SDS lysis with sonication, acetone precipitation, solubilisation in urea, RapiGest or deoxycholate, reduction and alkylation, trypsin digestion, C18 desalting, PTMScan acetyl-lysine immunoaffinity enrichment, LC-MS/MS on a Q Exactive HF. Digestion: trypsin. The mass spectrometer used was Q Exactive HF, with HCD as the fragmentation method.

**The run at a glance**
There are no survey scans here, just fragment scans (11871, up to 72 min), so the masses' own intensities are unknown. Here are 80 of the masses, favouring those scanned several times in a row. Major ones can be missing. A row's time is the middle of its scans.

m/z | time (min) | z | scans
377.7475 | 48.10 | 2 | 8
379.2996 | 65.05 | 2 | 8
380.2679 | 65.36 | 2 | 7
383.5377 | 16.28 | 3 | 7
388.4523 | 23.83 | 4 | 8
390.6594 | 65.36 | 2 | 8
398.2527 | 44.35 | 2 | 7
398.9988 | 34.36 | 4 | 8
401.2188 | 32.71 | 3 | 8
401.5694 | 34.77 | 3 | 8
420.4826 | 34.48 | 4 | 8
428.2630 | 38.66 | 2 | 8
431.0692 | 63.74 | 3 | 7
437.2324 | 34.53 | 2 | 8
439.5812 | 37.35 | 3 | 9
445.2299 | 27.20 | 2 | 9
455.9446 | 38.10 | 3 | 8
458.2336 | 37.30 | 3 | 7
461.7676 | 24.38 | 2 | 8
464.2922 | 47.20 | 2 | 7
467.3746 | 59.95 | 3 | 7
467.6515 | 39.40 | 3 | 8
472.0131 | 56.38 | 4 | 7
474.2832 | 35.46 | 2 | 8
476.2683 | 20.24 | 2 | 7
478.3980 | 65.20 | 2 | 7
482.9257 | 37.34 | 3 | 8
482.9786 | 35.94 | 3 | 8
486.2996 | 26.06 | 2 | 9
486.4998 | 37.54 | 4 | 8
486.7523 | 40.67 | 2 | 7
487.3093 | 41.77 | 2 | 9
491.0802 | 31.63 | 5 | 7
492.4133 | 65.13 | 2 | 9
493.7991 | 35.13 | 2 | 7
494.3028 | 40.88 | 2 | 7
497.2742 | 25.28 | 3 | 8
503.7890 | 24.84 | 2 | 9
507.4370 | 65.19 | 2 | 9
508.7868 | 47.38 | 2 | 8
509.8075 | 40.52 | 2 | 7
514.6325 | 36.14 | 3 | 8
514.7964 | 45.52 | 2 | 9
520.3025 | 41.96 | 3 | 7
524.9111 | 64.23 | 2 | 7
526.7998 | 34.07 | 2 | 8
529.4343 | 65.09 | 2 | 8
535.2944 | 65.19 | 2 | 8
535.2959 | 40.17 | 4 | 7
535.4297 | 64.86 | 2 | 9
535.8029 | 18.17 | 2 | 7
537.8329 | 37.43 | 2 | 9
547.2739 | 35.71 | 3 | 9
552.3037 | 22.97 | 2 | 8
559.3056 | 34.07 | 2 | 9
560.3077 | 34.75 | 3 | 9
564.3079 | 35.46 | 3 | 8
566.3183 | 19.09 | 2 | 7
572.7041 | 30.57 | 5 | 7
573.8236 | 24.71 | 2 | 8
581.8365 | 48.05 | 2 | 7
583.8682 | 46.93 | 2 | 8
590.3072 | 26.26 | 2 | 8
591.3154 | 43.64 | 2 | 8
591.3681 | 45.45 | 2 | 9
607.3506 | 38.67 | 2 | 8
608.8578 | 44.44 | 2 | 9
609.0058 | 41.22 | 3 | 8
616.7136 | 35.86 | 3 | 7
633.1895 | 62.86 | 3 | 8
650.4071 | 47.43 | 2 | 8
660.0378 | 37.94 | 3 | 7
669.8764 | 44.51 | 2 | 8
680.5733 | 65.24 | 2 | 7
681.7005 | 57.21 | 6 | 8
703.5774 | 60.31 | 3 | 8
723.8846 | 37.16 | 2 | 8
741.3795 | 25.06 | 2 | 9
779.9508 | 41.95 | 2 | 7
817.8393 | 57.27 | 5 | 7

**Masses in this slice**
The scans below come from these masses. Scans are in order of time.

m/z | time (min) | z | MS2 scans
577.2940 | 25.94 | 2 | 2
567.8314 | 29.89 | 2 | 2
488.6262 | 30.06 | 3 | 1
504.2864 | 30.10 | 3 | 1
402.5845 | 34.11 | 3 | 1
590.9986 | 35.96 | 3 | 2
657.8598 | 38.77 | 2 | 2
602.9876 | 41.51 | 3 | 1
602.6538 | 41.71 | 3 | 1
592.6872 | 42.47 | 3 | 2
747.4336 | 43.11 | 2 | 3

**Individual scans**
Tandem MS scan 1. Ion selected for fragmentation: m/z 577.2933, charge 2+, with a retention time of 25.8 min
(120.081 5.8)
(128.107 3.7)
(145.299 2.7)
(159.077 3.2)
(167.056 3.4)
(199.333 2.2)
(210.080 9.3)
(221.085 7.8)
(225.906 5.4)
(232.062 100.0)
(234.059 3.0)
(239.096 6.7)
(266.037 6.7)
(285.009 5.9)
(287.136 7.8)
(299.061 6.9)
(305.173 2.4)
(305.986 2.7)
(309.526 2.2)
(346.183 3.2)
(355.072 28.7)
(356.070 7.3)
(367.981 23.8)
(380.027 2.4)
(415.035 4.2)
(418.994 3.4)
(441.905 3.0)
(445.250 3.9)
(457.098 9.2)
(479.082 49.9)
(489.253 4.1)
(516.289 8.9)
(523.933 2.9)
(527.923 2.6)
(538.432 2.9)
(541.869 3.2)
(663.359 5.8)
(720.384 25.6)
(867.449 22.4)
Peak assignments:
346.18,y3 +NGR
445.25,y4 +V
516.29,y5 +A
663.36,y6 +F
720.38,y7 +G
867.45,y8 +F
159.08,b2 +TG
287.14,b3 +Q
120.08,imm. F
ID: TGQFGFAVNGR
Probability: 99%
Lower-ranked matches: -

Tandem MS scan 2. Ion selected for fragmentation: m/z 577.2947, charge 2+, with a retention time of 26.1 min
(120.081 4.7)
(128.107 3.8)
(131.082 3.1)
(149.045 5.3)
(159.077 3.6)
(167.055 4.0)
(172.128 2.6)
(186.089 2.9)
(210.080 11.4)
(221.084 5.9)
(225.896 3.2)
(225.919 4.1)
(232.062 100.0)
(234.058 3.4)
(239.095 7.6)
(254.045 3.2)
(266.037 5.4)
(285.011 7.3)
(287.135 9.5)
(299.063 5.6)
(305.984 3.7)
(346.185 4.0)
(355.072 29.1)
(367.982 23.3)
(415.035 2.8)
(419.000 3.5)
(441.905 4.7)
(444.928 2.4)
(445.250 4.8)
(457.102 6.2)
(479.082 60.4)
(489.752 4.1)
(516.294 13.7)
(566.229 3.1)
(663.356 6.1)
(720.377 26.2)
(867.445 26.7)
Same precursor as scan 1 and at about the same time. The peaks in common include that scan's b2, b3, y3, y4, y5, y6, y7 and y8.
Peak assignments:
346.19,y3 +NGR
445.25,y4 +V
516.29,y5 +A
663.36,y6 +F
720.38,y7 +G
867.45,y8 +F
159.08,b2 +TG
287.14,b3 +Q
131.08,a2
120.08,imm. F
ID: TGQFGFAVNGR
Probability: 99%
Lower-ranked matches: -

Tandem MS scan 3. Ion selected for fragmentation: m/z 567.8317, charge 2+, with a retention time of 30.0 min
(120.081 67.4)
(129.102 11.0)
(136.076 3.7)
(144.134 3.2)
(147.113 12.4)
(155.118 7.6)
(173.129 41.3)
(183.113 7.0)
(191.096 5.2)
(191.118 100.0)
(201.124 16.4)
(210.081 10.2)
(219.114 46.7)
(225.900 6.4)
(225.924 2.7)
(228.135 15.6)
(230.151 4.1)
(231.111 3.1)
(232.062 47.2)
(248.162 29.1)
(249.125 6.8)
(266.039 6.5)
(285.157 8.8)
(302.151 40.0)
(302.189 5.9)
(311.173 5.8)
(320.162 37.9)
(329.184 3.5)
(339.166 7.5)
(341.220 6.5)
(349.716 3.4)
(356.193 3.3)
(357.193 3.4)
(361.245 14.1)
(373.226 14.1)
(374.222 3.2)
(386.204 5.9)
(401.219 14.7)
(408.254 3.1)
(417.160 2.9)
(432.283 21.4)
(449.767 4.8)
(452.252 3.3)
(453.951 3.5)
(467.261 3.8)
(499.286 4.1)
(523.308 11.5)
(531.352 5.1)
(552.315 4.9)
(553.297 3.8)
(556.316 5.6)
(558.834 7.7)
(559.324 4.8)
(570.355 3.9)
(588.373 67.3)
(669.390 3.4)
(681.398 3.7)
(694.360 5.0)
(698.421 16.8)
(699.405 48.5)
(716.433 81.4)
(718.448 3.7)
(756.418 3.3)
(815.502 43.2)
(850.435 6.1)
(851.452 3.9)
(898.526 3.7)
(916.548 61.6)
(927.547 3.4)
Peak assignments:
147.11,y1 +K
248.16,y2 +T
361.25,y3 +L
432.28,y4 +A
531.35,y5 +V
588.37,y6 +G
716.43,y7 +Q
815.50,y8 +V
408.25,y8++
916.55,y9 +T
219.11,b2 +AF
320.16,b3 +T
129.10,y1-H2O
230.15,y2-H2O
698.42,y7-H2O
699.41,y7-NH3
349.72,y7-H2O++
523.31,y10-H2O++
302.15,b3-H2O
401.22,b4-H2O
191.12,a2
559.32,prec-NH3++
173.13,int. TV-CO
183.11,int. TV-H2O
201.12,int. TV
228.14,int. VQ
249.13,int. FT
285.16,int. VQG
311.17,int. TVQ-H2O
329.18,int. TVQ
341.22,int. GVAL
356.19,int. QGVA
386.20,int. TVQG
120.08,imm. F
ID: AFTVQGVALTK
Probability: 99%
Lower-ranked matches: -

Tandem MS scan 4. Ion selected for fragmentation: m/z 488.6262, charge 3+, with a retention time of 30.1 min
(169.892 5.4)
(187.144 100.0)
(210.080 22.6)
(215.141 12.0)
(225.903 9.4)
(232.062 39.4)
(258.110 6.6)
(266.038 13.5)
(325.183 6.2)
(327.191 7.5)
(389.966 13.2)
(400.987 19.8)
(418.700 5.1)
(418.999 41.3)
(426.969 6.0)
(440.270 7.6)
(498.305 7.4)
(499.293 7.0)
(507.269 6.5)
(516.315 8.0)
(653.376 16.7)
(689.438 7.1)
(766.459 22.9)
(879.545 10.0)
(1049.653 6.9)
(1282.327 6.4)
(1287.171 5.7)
Peak assignments:
516.32,y4
653.38,y5 +H
327.19,y5++
766.46,y6 +I
879.55,y7 +I
440.27,y7++
1049.65,y9 +GL
215.14,b2 +TI
498.31,y4-H2O
499.29,y4-NH3
187.14,a2
258.11,int. EAG
507.27,int. IHQQ
ID: TIEAGLIIHQQLK
Probability: 99%
Lower-ranked matches: -

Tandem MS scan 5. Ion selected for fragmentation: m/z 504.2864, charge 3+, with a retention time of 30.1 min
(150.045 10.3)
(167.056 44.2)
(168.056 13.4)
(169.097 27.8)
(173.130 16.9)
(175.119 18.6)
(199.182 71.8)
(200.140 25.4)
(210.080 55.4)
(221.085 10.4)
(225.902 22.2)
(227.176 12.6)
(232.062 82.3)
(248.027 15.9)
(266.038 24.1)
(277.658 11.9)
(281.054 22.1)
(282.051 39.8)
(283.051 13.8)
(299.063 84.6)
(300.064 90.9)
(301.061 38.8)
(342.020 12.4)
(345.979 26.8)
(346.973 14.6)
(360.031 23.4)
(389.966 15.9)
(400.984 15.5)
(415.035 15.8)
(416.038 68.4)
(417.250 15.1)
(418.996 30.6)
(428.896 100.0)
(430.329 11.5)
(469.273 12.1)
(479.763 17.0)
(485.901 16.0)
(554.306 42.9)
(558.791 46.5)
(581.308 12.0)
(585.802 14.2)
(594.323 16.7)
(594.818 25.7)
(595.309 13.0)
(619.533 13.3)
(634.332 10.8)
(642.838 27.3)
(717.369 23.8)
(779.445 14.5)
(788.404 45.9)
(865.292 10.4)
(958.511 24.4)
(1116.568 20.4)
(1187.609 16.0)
Peak assignments:
175.12,y1 +R
417.25,y3 +LE
554.31,y4 +H
277.66,y4++
717.37,y5 +Y
788.40,y6 +A
958.51,y8 +GL
479.76,y8++
1116.57,y10 +GT
558.79,y10++
1187.61,y11 +A
594.32,y11++
642.84,y12++ +P
428.90,y12+++
227.18,b2 +LI
585.80,y11-NH3++
634.33,y12-NH3++
199.18,a2
ID: LIPAGTGLAYHLER
Probability: 99%
Lower-ranked matches: -

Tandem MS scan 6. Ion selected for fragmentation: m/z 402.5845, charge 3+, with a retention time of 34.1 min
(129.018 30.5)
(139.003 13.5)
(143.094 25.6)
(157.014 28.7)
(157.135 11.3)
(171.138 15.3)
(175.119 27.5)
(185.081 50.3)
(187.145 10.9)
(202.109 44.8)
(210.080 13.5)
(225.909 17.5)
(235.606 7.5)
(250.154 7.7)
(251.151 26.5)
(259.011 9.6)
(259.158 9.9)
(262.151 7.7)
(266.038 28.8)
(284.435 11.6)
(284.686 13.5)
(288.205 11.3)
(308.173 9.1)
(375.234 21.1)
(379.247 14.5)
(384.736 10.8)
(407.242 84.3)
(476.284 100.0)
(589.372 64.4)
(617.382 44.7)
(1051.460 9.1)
Peak assignments:
175.12,y1 +R
262.15,y2 +S
375.23,y3 +I
476.28,y4 +T
589.37,y5 +I
251.15,b2 +HL
308.17,b3 +G
407.24,b4 +V
617.38,b6 +PL
379.25,a4
ID: HLGVPLITISR
Probability: 99%
Lower-ranked matches: -

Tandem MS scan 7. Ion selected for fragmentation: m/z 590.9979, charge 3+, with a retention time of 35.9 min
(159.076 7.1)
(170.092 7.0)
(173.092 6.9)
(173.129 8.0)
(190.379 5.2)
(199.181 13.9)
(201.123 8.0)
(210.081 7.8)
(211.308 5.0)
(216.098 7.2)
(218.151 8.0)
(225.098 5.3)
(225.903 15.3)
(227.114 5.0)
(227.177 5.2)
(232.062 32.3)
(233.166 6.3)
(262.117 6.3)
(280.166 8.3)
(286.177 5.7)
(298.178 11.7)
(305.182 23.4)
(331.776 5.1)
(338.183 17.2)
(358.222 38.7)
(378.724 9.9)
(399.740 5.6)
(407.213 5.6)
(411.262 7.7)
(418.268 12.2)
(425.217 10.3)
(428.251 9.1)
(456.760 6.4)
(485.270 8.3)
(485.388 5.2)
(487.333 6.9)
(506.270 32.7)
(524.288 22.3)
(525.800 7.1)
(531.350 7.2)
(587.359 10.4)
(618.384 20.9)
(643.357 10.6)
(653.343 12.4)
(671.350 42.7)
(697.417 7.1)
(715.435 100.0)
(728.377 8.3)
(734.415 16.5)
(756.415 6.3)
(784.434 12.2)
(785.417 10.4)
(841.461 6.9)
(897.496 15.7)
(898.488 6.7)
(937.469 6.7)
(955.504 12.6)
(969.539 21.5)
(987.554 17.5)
Peak assignments:
218.15,y2 +AK
305.18,y3 +S
418.27,y4 +I
531.35,y5 +L
618.38,y6 +S
715.44,y7 +P
358.22,y7++
987.55,y11
201.12,b2 +SI
338.18,b3 +H
425.22,b4 +S
524.29,b5 +V
671.35,b6 +F
784.43,b7 +I
841.46,b8 +G
898.49,b9 +G
955.50,b10 +G
697.42,y7-H2O
399.74,y8-H2O++
428.25,y9-H2O++
456.76,y10-H2O++
969.54,y11-H2O
485.27,y11-H2O++
506.27,b5-H2O
653.34,b6-H2O
173.13,a2
643.36,a6
159.08,int. GT
199.18,int. LI-CO
216.10,int. GGT
225.10,int. HS
227.18,int. LI
280.17,int. PSL-H2O
298.18,int. PSL
411.26,int. PSLI
ID: SIHSVFIGGGTPSLISAK
Probability: 99%
Lower-ranked matches: -

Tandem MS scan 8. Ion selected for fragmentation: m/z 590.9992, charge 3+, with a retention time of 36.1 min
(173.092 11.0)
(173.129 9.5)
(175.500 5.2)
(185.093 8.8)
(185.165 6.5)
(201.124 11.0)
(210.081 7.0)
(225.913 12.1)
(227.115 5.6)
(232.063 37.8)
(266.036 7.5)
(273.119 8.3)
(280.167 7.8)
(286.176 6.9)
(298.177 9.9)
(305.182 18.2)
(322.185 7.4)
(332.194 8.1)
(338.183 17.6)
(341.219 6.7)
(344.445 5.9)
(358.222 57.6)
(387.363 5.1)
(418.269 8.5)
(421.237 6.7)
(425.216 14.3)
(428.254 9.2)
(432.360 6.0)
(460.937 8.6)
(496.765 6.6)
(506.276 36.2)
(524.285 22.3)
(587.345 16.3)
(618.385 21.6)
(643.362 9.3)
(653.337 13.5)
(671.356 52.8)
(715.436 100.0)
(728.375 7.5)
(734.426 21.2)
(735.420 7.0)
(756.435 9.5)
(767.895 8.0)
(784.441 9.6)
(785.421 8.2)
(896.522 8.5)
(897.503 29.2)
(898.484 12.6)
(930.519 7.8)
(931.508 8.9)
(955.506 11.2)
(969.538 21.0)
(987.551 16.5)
The same precursor as scan 7 and at about the same time. Recurring here: scan 7's b9, b10, y3, y4, y6, y7, y7++ and y11.
Peak assignments:
305.18,y3 +SAK
418.27,y4 +I
618.39,y6 +SL
715.44,y7 +P
358.22,y7++
930.52,y10 +GGT
987.55,y11 +G
201.12,b2 +SI
338.18,b3 +H
425.22,b4 +S
524.29,b5 +V
671.36,b6 +F
784.44,b7 +I
421.24,b8++ +G
898.48,b9 +G
955.51,b10 +G
428.25,y9-H2O++
969.54,y11-H2O
506.28,b5-H2O
653.34,b6-H2O
173.13,a2
643.36,a6
185.09,int. PS
273.12,int. GGGT
280.17,int. PSL-H2O
298.18,int. PSL
ID: SIHSVFIGGGTPSLISAK
Probability: 99%
Lower-ranked matches: -

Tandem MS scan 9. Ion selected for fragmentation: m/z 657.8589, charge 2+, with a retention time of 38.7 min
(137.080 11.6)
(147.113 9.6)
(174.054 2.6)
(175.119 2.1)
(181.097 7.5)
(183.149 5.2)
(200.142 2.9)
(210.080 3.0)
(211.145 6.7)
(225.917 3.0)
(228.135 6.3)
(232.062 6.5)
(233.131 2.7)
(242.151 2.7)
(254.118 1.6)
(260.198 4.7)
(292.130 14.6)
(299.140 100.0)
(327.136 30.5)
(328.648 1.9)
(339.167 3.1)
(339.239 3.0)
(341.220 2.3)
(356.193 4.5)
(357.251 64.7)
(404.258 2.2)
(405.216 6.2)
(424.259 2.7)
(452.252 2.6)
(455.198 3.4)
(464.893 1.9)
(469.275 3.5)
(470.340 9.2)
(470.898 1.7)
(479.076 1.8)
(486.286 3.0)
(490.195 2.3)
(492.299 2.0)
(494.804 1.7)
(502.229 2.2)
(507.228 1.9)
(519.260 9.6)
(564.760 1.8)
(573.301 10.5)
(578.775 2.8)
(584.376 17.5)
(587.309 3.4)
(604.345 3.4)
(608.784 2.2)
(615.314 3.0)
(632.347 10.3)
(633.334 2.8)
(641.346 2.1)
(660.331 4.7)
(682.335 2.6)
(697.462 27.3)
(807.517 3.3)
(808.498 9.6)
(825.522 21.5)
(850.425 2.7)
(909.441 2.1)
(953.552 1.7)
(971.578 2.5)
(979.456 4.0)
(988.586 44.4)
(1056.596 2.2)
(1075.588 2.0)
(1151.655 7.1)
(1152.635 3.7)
Peak assignments:
147.11,y1 +K
260.20,y2 +L
357.25,y3 +P
470.34,y4 +I
584.38,y5 +N
697.46,y6 +I
825.52,y7 +Q
988.59,y8 +Y
494.80,y8++
1151.66,y9 +Y
327.14,b2 +YY
490.20,b3 +Y
339.24,y3-H2O
808.50,y7-NH3
486.29,y8-NH3++
299.14,a2
183.15,int. IP-CO
200.14,int. IN-CO
211.15,int. IP
228.14,int. IN
242.15,int. QI
292.13,int. YQ
341.22,int. INI
356.19,int. QIN
405.22,int. YQI
455.20,int. YYQ
469.28,int. QINI
519.26,int. YQIN
ID: YYYQINIPLK
Probability: 99%
Lower-ranked matches: -

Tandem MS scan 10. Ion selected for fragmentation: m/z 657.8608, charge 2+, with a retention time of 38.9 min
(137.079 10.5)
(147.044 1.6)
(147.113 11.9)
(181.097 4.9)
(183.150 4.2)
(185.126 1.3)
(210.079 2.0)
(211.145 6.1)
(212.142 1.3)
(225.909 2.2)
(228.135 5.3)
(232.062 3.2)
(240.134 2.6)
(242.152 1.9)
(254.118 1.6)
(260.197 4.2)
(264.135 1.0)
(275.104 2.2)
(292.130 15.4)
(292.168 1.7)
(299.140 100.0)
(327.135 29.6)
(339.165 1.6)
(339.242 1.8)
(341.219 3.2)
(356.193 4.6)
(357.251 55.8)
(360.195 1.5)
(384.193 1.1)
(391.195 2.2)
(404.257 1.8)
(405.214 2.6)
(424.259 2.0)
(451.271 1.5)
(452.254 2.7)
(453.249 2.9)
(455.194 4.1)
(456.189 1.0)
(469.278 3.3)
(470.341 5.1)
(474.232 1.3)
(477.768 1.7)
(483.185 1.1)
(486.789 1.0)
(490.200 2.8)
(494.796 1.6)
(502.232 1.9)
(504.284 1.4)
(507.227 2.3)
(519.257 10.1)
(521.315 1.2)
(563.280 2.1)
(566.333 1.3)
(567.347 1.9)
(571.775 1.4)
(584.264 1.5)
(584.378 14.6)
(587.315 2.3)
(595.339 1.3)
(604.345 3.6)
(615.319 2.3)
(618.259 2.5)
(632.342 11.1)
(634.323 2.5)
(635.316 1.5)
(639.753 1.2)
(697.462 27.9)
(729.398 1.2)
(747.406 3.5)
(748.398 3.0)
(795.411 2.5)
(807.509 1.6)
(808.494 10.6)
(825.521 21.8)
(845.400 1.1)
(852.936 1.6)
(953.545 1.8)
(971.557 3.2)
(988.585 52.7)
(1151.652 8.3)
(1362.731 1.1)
The same precursor as scan 9 and at about the same time. Shared peaks include scan 9's y3, y4, y5, y6, y7, y8, y8++ and y9.
Peak assignments:
147.11,y1 +K
260.20,y2 +L
357.25,y3 +P
470.34,y4 +I
584.38,y5 +N
697.46,y6 +I
825.52,y7 +Q
988.59,y8 +Y
494.80,y8++
1151.65,y9 +Y
327.14,b2 +YY
490.20,b3 +Y
618.26,b4 +Q
339.24,y3-H2O
567.35,y5-NH3
808.49,y7-NH3
971.56,y8-NH3
299.14,a2
183.15,int. IP-CO
211.15,int. IP
228.14,int. IN
242.15,int. QI
264.14,int. YQ-CO
292.13,int. YQ
341.22,int. INI
356.19,int. QIN
405.21,int. YQI
455.19,int. YYQ
469.28,int. QINI
519.26,int. YQIN
ID: YYYQINIPLK
Probability: 99%
Lower-ranked matches: -

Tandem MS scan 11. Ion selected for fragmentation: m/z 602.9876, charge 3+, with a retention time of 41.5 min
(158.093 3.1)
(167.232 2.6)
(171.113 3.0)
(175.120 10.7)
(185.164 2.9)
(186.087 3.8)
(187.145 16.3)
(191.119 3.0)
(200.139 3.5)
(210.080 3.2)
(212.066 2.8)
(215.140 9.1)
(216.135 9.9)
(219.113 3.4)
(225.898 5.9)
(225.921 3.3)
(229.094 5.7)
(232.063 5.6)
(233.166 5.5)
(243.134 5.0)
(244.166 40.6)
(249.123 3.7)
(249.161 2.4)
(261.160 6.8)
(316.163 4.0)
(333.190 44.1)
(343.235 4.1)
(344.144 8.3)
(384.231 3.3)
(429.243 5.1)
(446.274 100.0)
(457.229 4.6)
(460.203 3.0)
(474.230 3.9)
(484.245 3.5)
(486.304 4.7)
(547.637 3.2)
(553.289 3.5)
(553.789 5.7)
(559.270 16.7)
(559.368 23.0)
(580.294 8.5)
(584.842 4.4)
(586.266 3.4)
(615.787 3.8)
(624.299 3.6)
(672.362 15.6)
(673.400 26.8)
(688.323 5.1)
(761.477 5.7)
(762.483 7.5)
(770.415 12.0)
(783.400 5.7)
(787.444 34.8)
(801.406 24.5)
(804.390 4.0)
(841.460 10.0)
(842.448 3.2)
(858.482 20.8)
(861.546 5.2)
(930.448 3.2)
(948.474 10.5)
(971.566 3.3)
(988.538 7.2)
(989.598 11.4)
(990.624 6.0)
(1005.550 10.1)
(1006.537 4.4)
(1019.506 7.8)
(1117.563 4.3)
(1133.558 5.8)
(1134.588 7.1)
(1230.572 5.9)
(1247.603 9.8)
Peak assignments:
175.12,y1 +R
333.19,y3 +GT
446.27,y4 +I
673.40,y6 +NI
787.44,y7 +N
858.48,y8 +A
1005.55,y9 +F
1134.59,y10 +E
216.14,b2 +SK
460.20,b4 +ED
559.27,b5 +V
672.36,b6 +I
801.41,b7 +E
948.47,b8 +F
1019.51,b9 +A
1133.56,b10 +N
1247.60,b11 +N
624.30,b11++
158.09,y1-NH3
316.16,y3-NH3
429.24,y4-NH3
770.42,y7-NH3
841.46,y8-NH3
988.54,y9-NH3
1117.56,y10-NH3
783.40,b7-H2O
930.45,b8-H2O
1230.57,b11-NH3
615.79,b11-NH3++
171.11,int. IG
186.09,int. AN
191.12,int. FA-CO
215.14,int. IE-CO
219.11,int. FA
229.09,int. NN
243.13,int. IE
344.14,int. EDV
457.23,int. EDVI
ID: SKEDVIEFANNIIGTR with an M+1 precursor
Probability: 99%
Lower-ranked matches: -

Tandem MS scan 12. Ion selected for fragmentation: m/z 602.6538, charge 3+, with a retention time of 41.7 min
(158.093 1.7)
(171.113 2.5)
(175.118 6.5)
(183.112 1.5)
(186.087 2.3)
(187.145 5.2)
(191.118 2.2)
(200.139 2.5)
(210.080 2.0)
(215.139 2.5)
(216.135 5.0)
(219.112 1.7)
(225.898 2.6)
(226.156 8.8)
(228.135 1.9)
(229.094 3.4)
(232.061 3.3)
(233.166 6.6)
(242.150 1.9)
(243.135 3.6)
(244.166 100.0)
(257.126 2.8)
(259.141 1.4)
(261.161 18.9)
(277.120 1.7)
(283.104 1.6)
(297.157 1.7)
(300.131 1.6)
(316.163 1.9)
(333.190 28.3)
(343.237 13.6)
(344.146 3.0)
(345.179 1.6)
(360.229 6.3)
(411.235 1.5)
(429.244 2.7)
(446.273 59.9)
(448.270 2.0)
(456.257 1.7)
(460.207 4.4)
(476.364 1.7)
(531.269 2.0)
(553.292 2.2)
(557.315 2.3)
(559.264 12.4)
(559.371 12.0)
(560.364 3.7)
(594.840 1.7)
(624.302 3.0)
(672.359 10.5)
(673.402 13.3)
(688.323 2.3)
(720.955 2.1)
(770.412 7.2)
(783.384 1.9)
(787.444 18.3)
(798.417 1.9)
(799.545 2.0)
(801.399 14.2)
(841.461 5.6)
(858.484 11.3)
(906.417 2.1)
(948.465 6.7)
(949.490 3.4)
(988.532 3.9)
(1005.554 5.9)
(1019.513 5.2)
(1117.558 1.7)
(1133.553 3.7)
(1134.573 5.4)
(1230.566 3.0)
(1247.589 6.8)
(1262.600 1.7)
Peak assignments:
175.12,y1 +R
333.19,y3 +GT
446.27,y4 +I
673.40,y6 +NI
787.44,y7 +N
858.48,y8 +A
1005.55,y9 +F
216.14,b2 +SK
345.18,b3 +E
460.21,b4 +D
672.36,b6 +VI
801.40,b7 +E
948.47,b8 +F
1019.51,b9 +A
1133.55,b10 +N
1247.59,b11 +N
624.30,b11++
158.09,y1-NH3
259.14,y2-NH3
316.16,y3-NH3
429.24,y4-NH3
770.41,y7-NH3
841.46,y8-NH3
988.53,y9-NH3
1117.56,y10-NH3
783.38,b7-H2O
1230.57,b11-NH3
171.11,int. IG
186.09,int. AN
191.12,int. FA-CO
200.14,int. NI-CO
215.14,int. IE-CO
219.11,int. FA
228.14,int. NI
229.09,int. NN
243.14,int. IE
277.12,int. EF
300.13,int. ANN
344.15,int. EDV
ID: SKEDVIEFANNIIGTR
Probability: 99%
Lower-ranked matches: -

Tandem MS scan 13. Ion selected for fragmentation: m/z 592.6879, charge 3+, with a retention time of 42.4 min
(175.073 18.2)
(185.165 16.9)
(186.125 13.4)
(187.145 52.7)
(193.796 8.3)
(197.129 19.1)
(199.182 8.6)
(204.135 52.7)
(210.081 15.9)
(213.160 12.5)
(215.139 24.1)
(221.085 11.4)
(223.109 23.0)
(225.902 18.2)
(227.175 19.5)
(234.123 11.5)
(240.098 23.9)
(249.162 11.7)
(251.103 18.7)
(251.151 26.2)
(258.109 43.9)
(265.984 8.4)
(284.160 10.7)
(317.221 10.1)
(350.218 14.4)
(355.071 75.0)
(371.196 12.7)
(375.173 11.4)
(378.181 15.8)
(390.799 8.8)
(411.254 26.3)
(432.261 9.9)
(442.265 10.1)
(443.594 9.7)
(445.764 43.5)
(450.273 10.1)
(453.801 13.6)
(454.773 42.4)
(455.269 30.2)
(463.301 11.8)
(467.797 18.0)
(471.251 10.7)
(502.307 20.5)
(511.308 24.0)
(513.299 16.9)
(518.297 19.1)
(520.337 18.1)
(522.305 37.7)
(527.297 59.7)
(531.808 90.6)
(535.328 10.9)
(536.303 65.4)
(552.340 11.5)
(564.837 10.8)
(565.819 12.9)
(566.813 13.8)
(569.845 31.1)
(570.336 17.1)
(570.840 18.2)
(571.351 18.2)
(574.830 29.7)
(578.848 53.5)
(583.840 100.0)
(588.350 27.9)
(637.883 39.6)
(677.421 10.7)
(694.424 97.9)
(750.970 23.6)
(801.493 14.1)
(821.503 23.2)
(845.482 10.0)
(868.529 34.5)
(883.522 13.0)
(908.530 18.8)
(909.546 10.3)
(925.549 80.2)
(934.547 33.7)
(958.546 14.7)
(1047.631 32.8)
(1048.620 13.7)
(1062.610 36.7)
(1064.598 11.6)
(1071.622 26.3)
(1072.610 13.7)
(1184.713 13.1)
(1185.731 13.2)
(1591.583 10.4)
Peak assignments:
204.14,y2 +GK
317.22,y3 +L
868.53,y8
925.55,y9 +G
1062.61,y10 +H
531.81,y10++
588.35,y11++ +I
637.88,y12++ +V
694.42,y13++ +L
750.97,y14++ +I
801.49,y15++ +T
175.07,b2 +SS
908.53,b9
186.13,y2-H2O
258.11,b3-H2O
371.20,b4-H2O
445.76,b9-H2O++
350.22,int. VIH
463.30,int. LVIH
ID: SSTILVIHGPNLNLLGK
Probability: 99%
Lower-ranked matches: -

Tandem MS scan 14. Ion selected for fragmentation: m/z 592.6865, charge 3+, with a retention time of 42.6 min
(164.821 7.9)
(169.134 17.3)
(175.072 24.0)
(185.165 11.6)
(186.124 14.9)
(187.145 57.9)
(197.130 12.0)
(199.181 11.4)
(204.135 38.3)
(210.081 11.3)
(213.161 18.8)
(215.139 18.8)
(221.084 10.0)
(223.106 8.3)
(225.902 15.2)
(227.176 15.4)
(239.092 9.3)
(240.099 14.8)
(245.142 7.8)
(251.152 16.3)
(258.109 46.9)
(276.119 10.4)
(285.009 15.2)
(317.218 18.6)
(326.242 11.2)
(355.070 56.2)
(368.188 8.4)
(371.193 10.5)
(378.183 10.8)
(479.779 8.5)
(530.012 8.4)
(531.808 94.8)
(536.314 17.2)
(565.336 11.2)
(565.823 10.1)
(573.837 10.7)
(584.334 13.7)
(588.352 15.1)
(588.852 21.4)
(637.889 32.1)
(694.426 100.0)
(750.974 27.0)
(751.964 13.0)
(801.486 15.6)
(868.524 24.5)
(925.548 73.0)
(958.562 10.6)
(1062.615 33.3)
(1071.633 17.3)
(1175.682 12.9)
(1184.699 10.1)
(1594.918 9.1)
Same precursor as scan 13 and at about the same time. The peaks in common include that scan's y9, y10, y10++, y11++, y12++, y13++, y14++ and y15++.
Peak assignments:
204.14,y2 +GK
317.22,y3 +L
868.52,y8
925.55,y9 +G
1062.62,y10 +H
531.81,y10++
1175.68,y11 +I
588.35,y11++
637.89,y12++ +V
694.43,y13++ +L
750.97,y14++ +I
801.49,y15++ +T
175.07,b2 +SS
276.12,b3 +T
186.12,y2-H2O
258.11,b3-H2O
371.19,b4-H2O
185.17,int. LV-CO
187.15,int. TI-CO
197.13,int. TI-H2O
199.18,int. IL-CO
213.16,int. LV
215.14,int. TI
227.18,int. IL
251.15,int. IH
326.24,int. ILV
588.85,y11++ isotope
ID: SSTILVIHGPNLNLLGK
Probability: 99%
Lower-ranked matches: -

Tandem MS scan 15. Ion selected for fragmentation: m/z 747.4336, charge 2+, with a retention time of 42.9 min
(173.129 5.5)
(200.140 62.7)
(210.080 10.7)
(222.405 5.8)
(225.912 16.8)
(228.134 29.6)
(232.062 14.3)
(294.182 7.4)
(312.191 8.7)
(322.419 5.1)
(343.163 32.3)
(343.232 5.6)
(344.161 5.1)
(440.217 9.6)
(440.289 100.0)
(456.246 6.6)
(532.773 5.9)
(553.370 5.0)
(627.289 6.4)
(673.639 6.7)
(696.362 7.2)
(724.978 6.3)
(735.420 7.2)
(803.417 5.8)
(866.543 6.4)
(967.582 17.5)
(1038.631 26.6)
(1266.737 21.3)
Peak assignments:
343.23,y3 +PVK
440.29,y4 +P
553.37,y5 +L
866.54,y8 +ELA
967.58,y9 +T
1038.63,y10 +A
1266.74,y12 +DI
228.13,b2 +NI
343.16,b3 +D
456.25,b4 +I
200.14,a2
294.18,int. PPV
ID: NIDIATELALPPVK
Probability: 99%
Lower-ranked matches: -

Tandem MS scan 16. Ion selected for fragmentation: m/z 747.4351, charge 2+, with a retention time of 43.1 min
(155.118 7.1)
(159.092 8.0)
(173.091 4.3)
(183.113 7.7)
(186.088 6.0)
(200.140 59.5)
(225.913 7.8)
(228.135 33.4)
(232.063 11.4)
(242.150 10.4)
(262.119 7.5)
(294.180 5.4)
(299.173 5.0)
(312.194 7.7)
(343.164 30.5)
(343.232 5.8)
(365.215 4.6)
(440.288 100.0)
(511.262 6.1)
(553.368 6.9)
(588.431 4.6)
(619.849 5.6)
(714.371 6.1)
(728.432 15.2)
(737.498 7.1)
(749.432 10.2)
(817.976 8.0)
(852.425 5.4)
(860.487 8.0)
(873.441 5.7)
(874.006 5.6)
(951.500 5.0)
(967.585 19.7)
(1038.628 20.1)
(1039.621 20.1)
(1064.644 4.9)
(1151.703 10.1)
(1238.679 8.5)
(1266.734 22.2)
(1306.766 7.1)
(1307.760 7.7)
The same precursor as scan 15 and at about the same time. The peaks in common include scan 15's b2, b3, y3, y4, y5, y9, y10 and y12.
Peak assignments:
343.23,y3 +PVK
440.29,y4 +P
553.37,y5 +L
737.50,y7 +LA
967.59,y9 +TE
1038.63,y10 +A
1151.70,y11 +I
1266.73,y12 +D
228.14,b2 +NI
343.16,b3 +D
200.14,a2
173.09,int. AT
294.18,int. PPV
ID: NIDIATELALPPVK
Probability: 99%
Lower-ranked matches: -

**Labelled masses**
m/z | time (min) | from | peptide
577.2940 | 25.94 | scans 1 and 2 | TGQFGFAVNGR
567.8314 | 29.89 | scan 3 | AFTVQGVALTK
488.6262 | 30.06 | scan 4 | TIEAGLIIHQQLK
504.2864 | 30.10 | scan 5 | LIPAGTGLAYHLER
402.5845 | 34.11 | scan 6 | HLGVPLITISR
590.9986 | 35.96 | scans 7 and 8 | SIHSVFIGGGTPSLISAK
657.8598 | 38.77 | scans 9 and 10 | YYYQINIPLK
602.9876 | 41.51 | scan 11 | SKEDVIEFANNIIGTR with an M+1 precursor
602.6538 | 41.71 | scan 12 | SKEDVIEFANNIIGTR
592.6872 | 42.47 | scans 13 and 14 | SSTILVIHGPNLNLLGK
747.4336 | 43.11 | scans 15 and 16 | NIDIATELALPPVK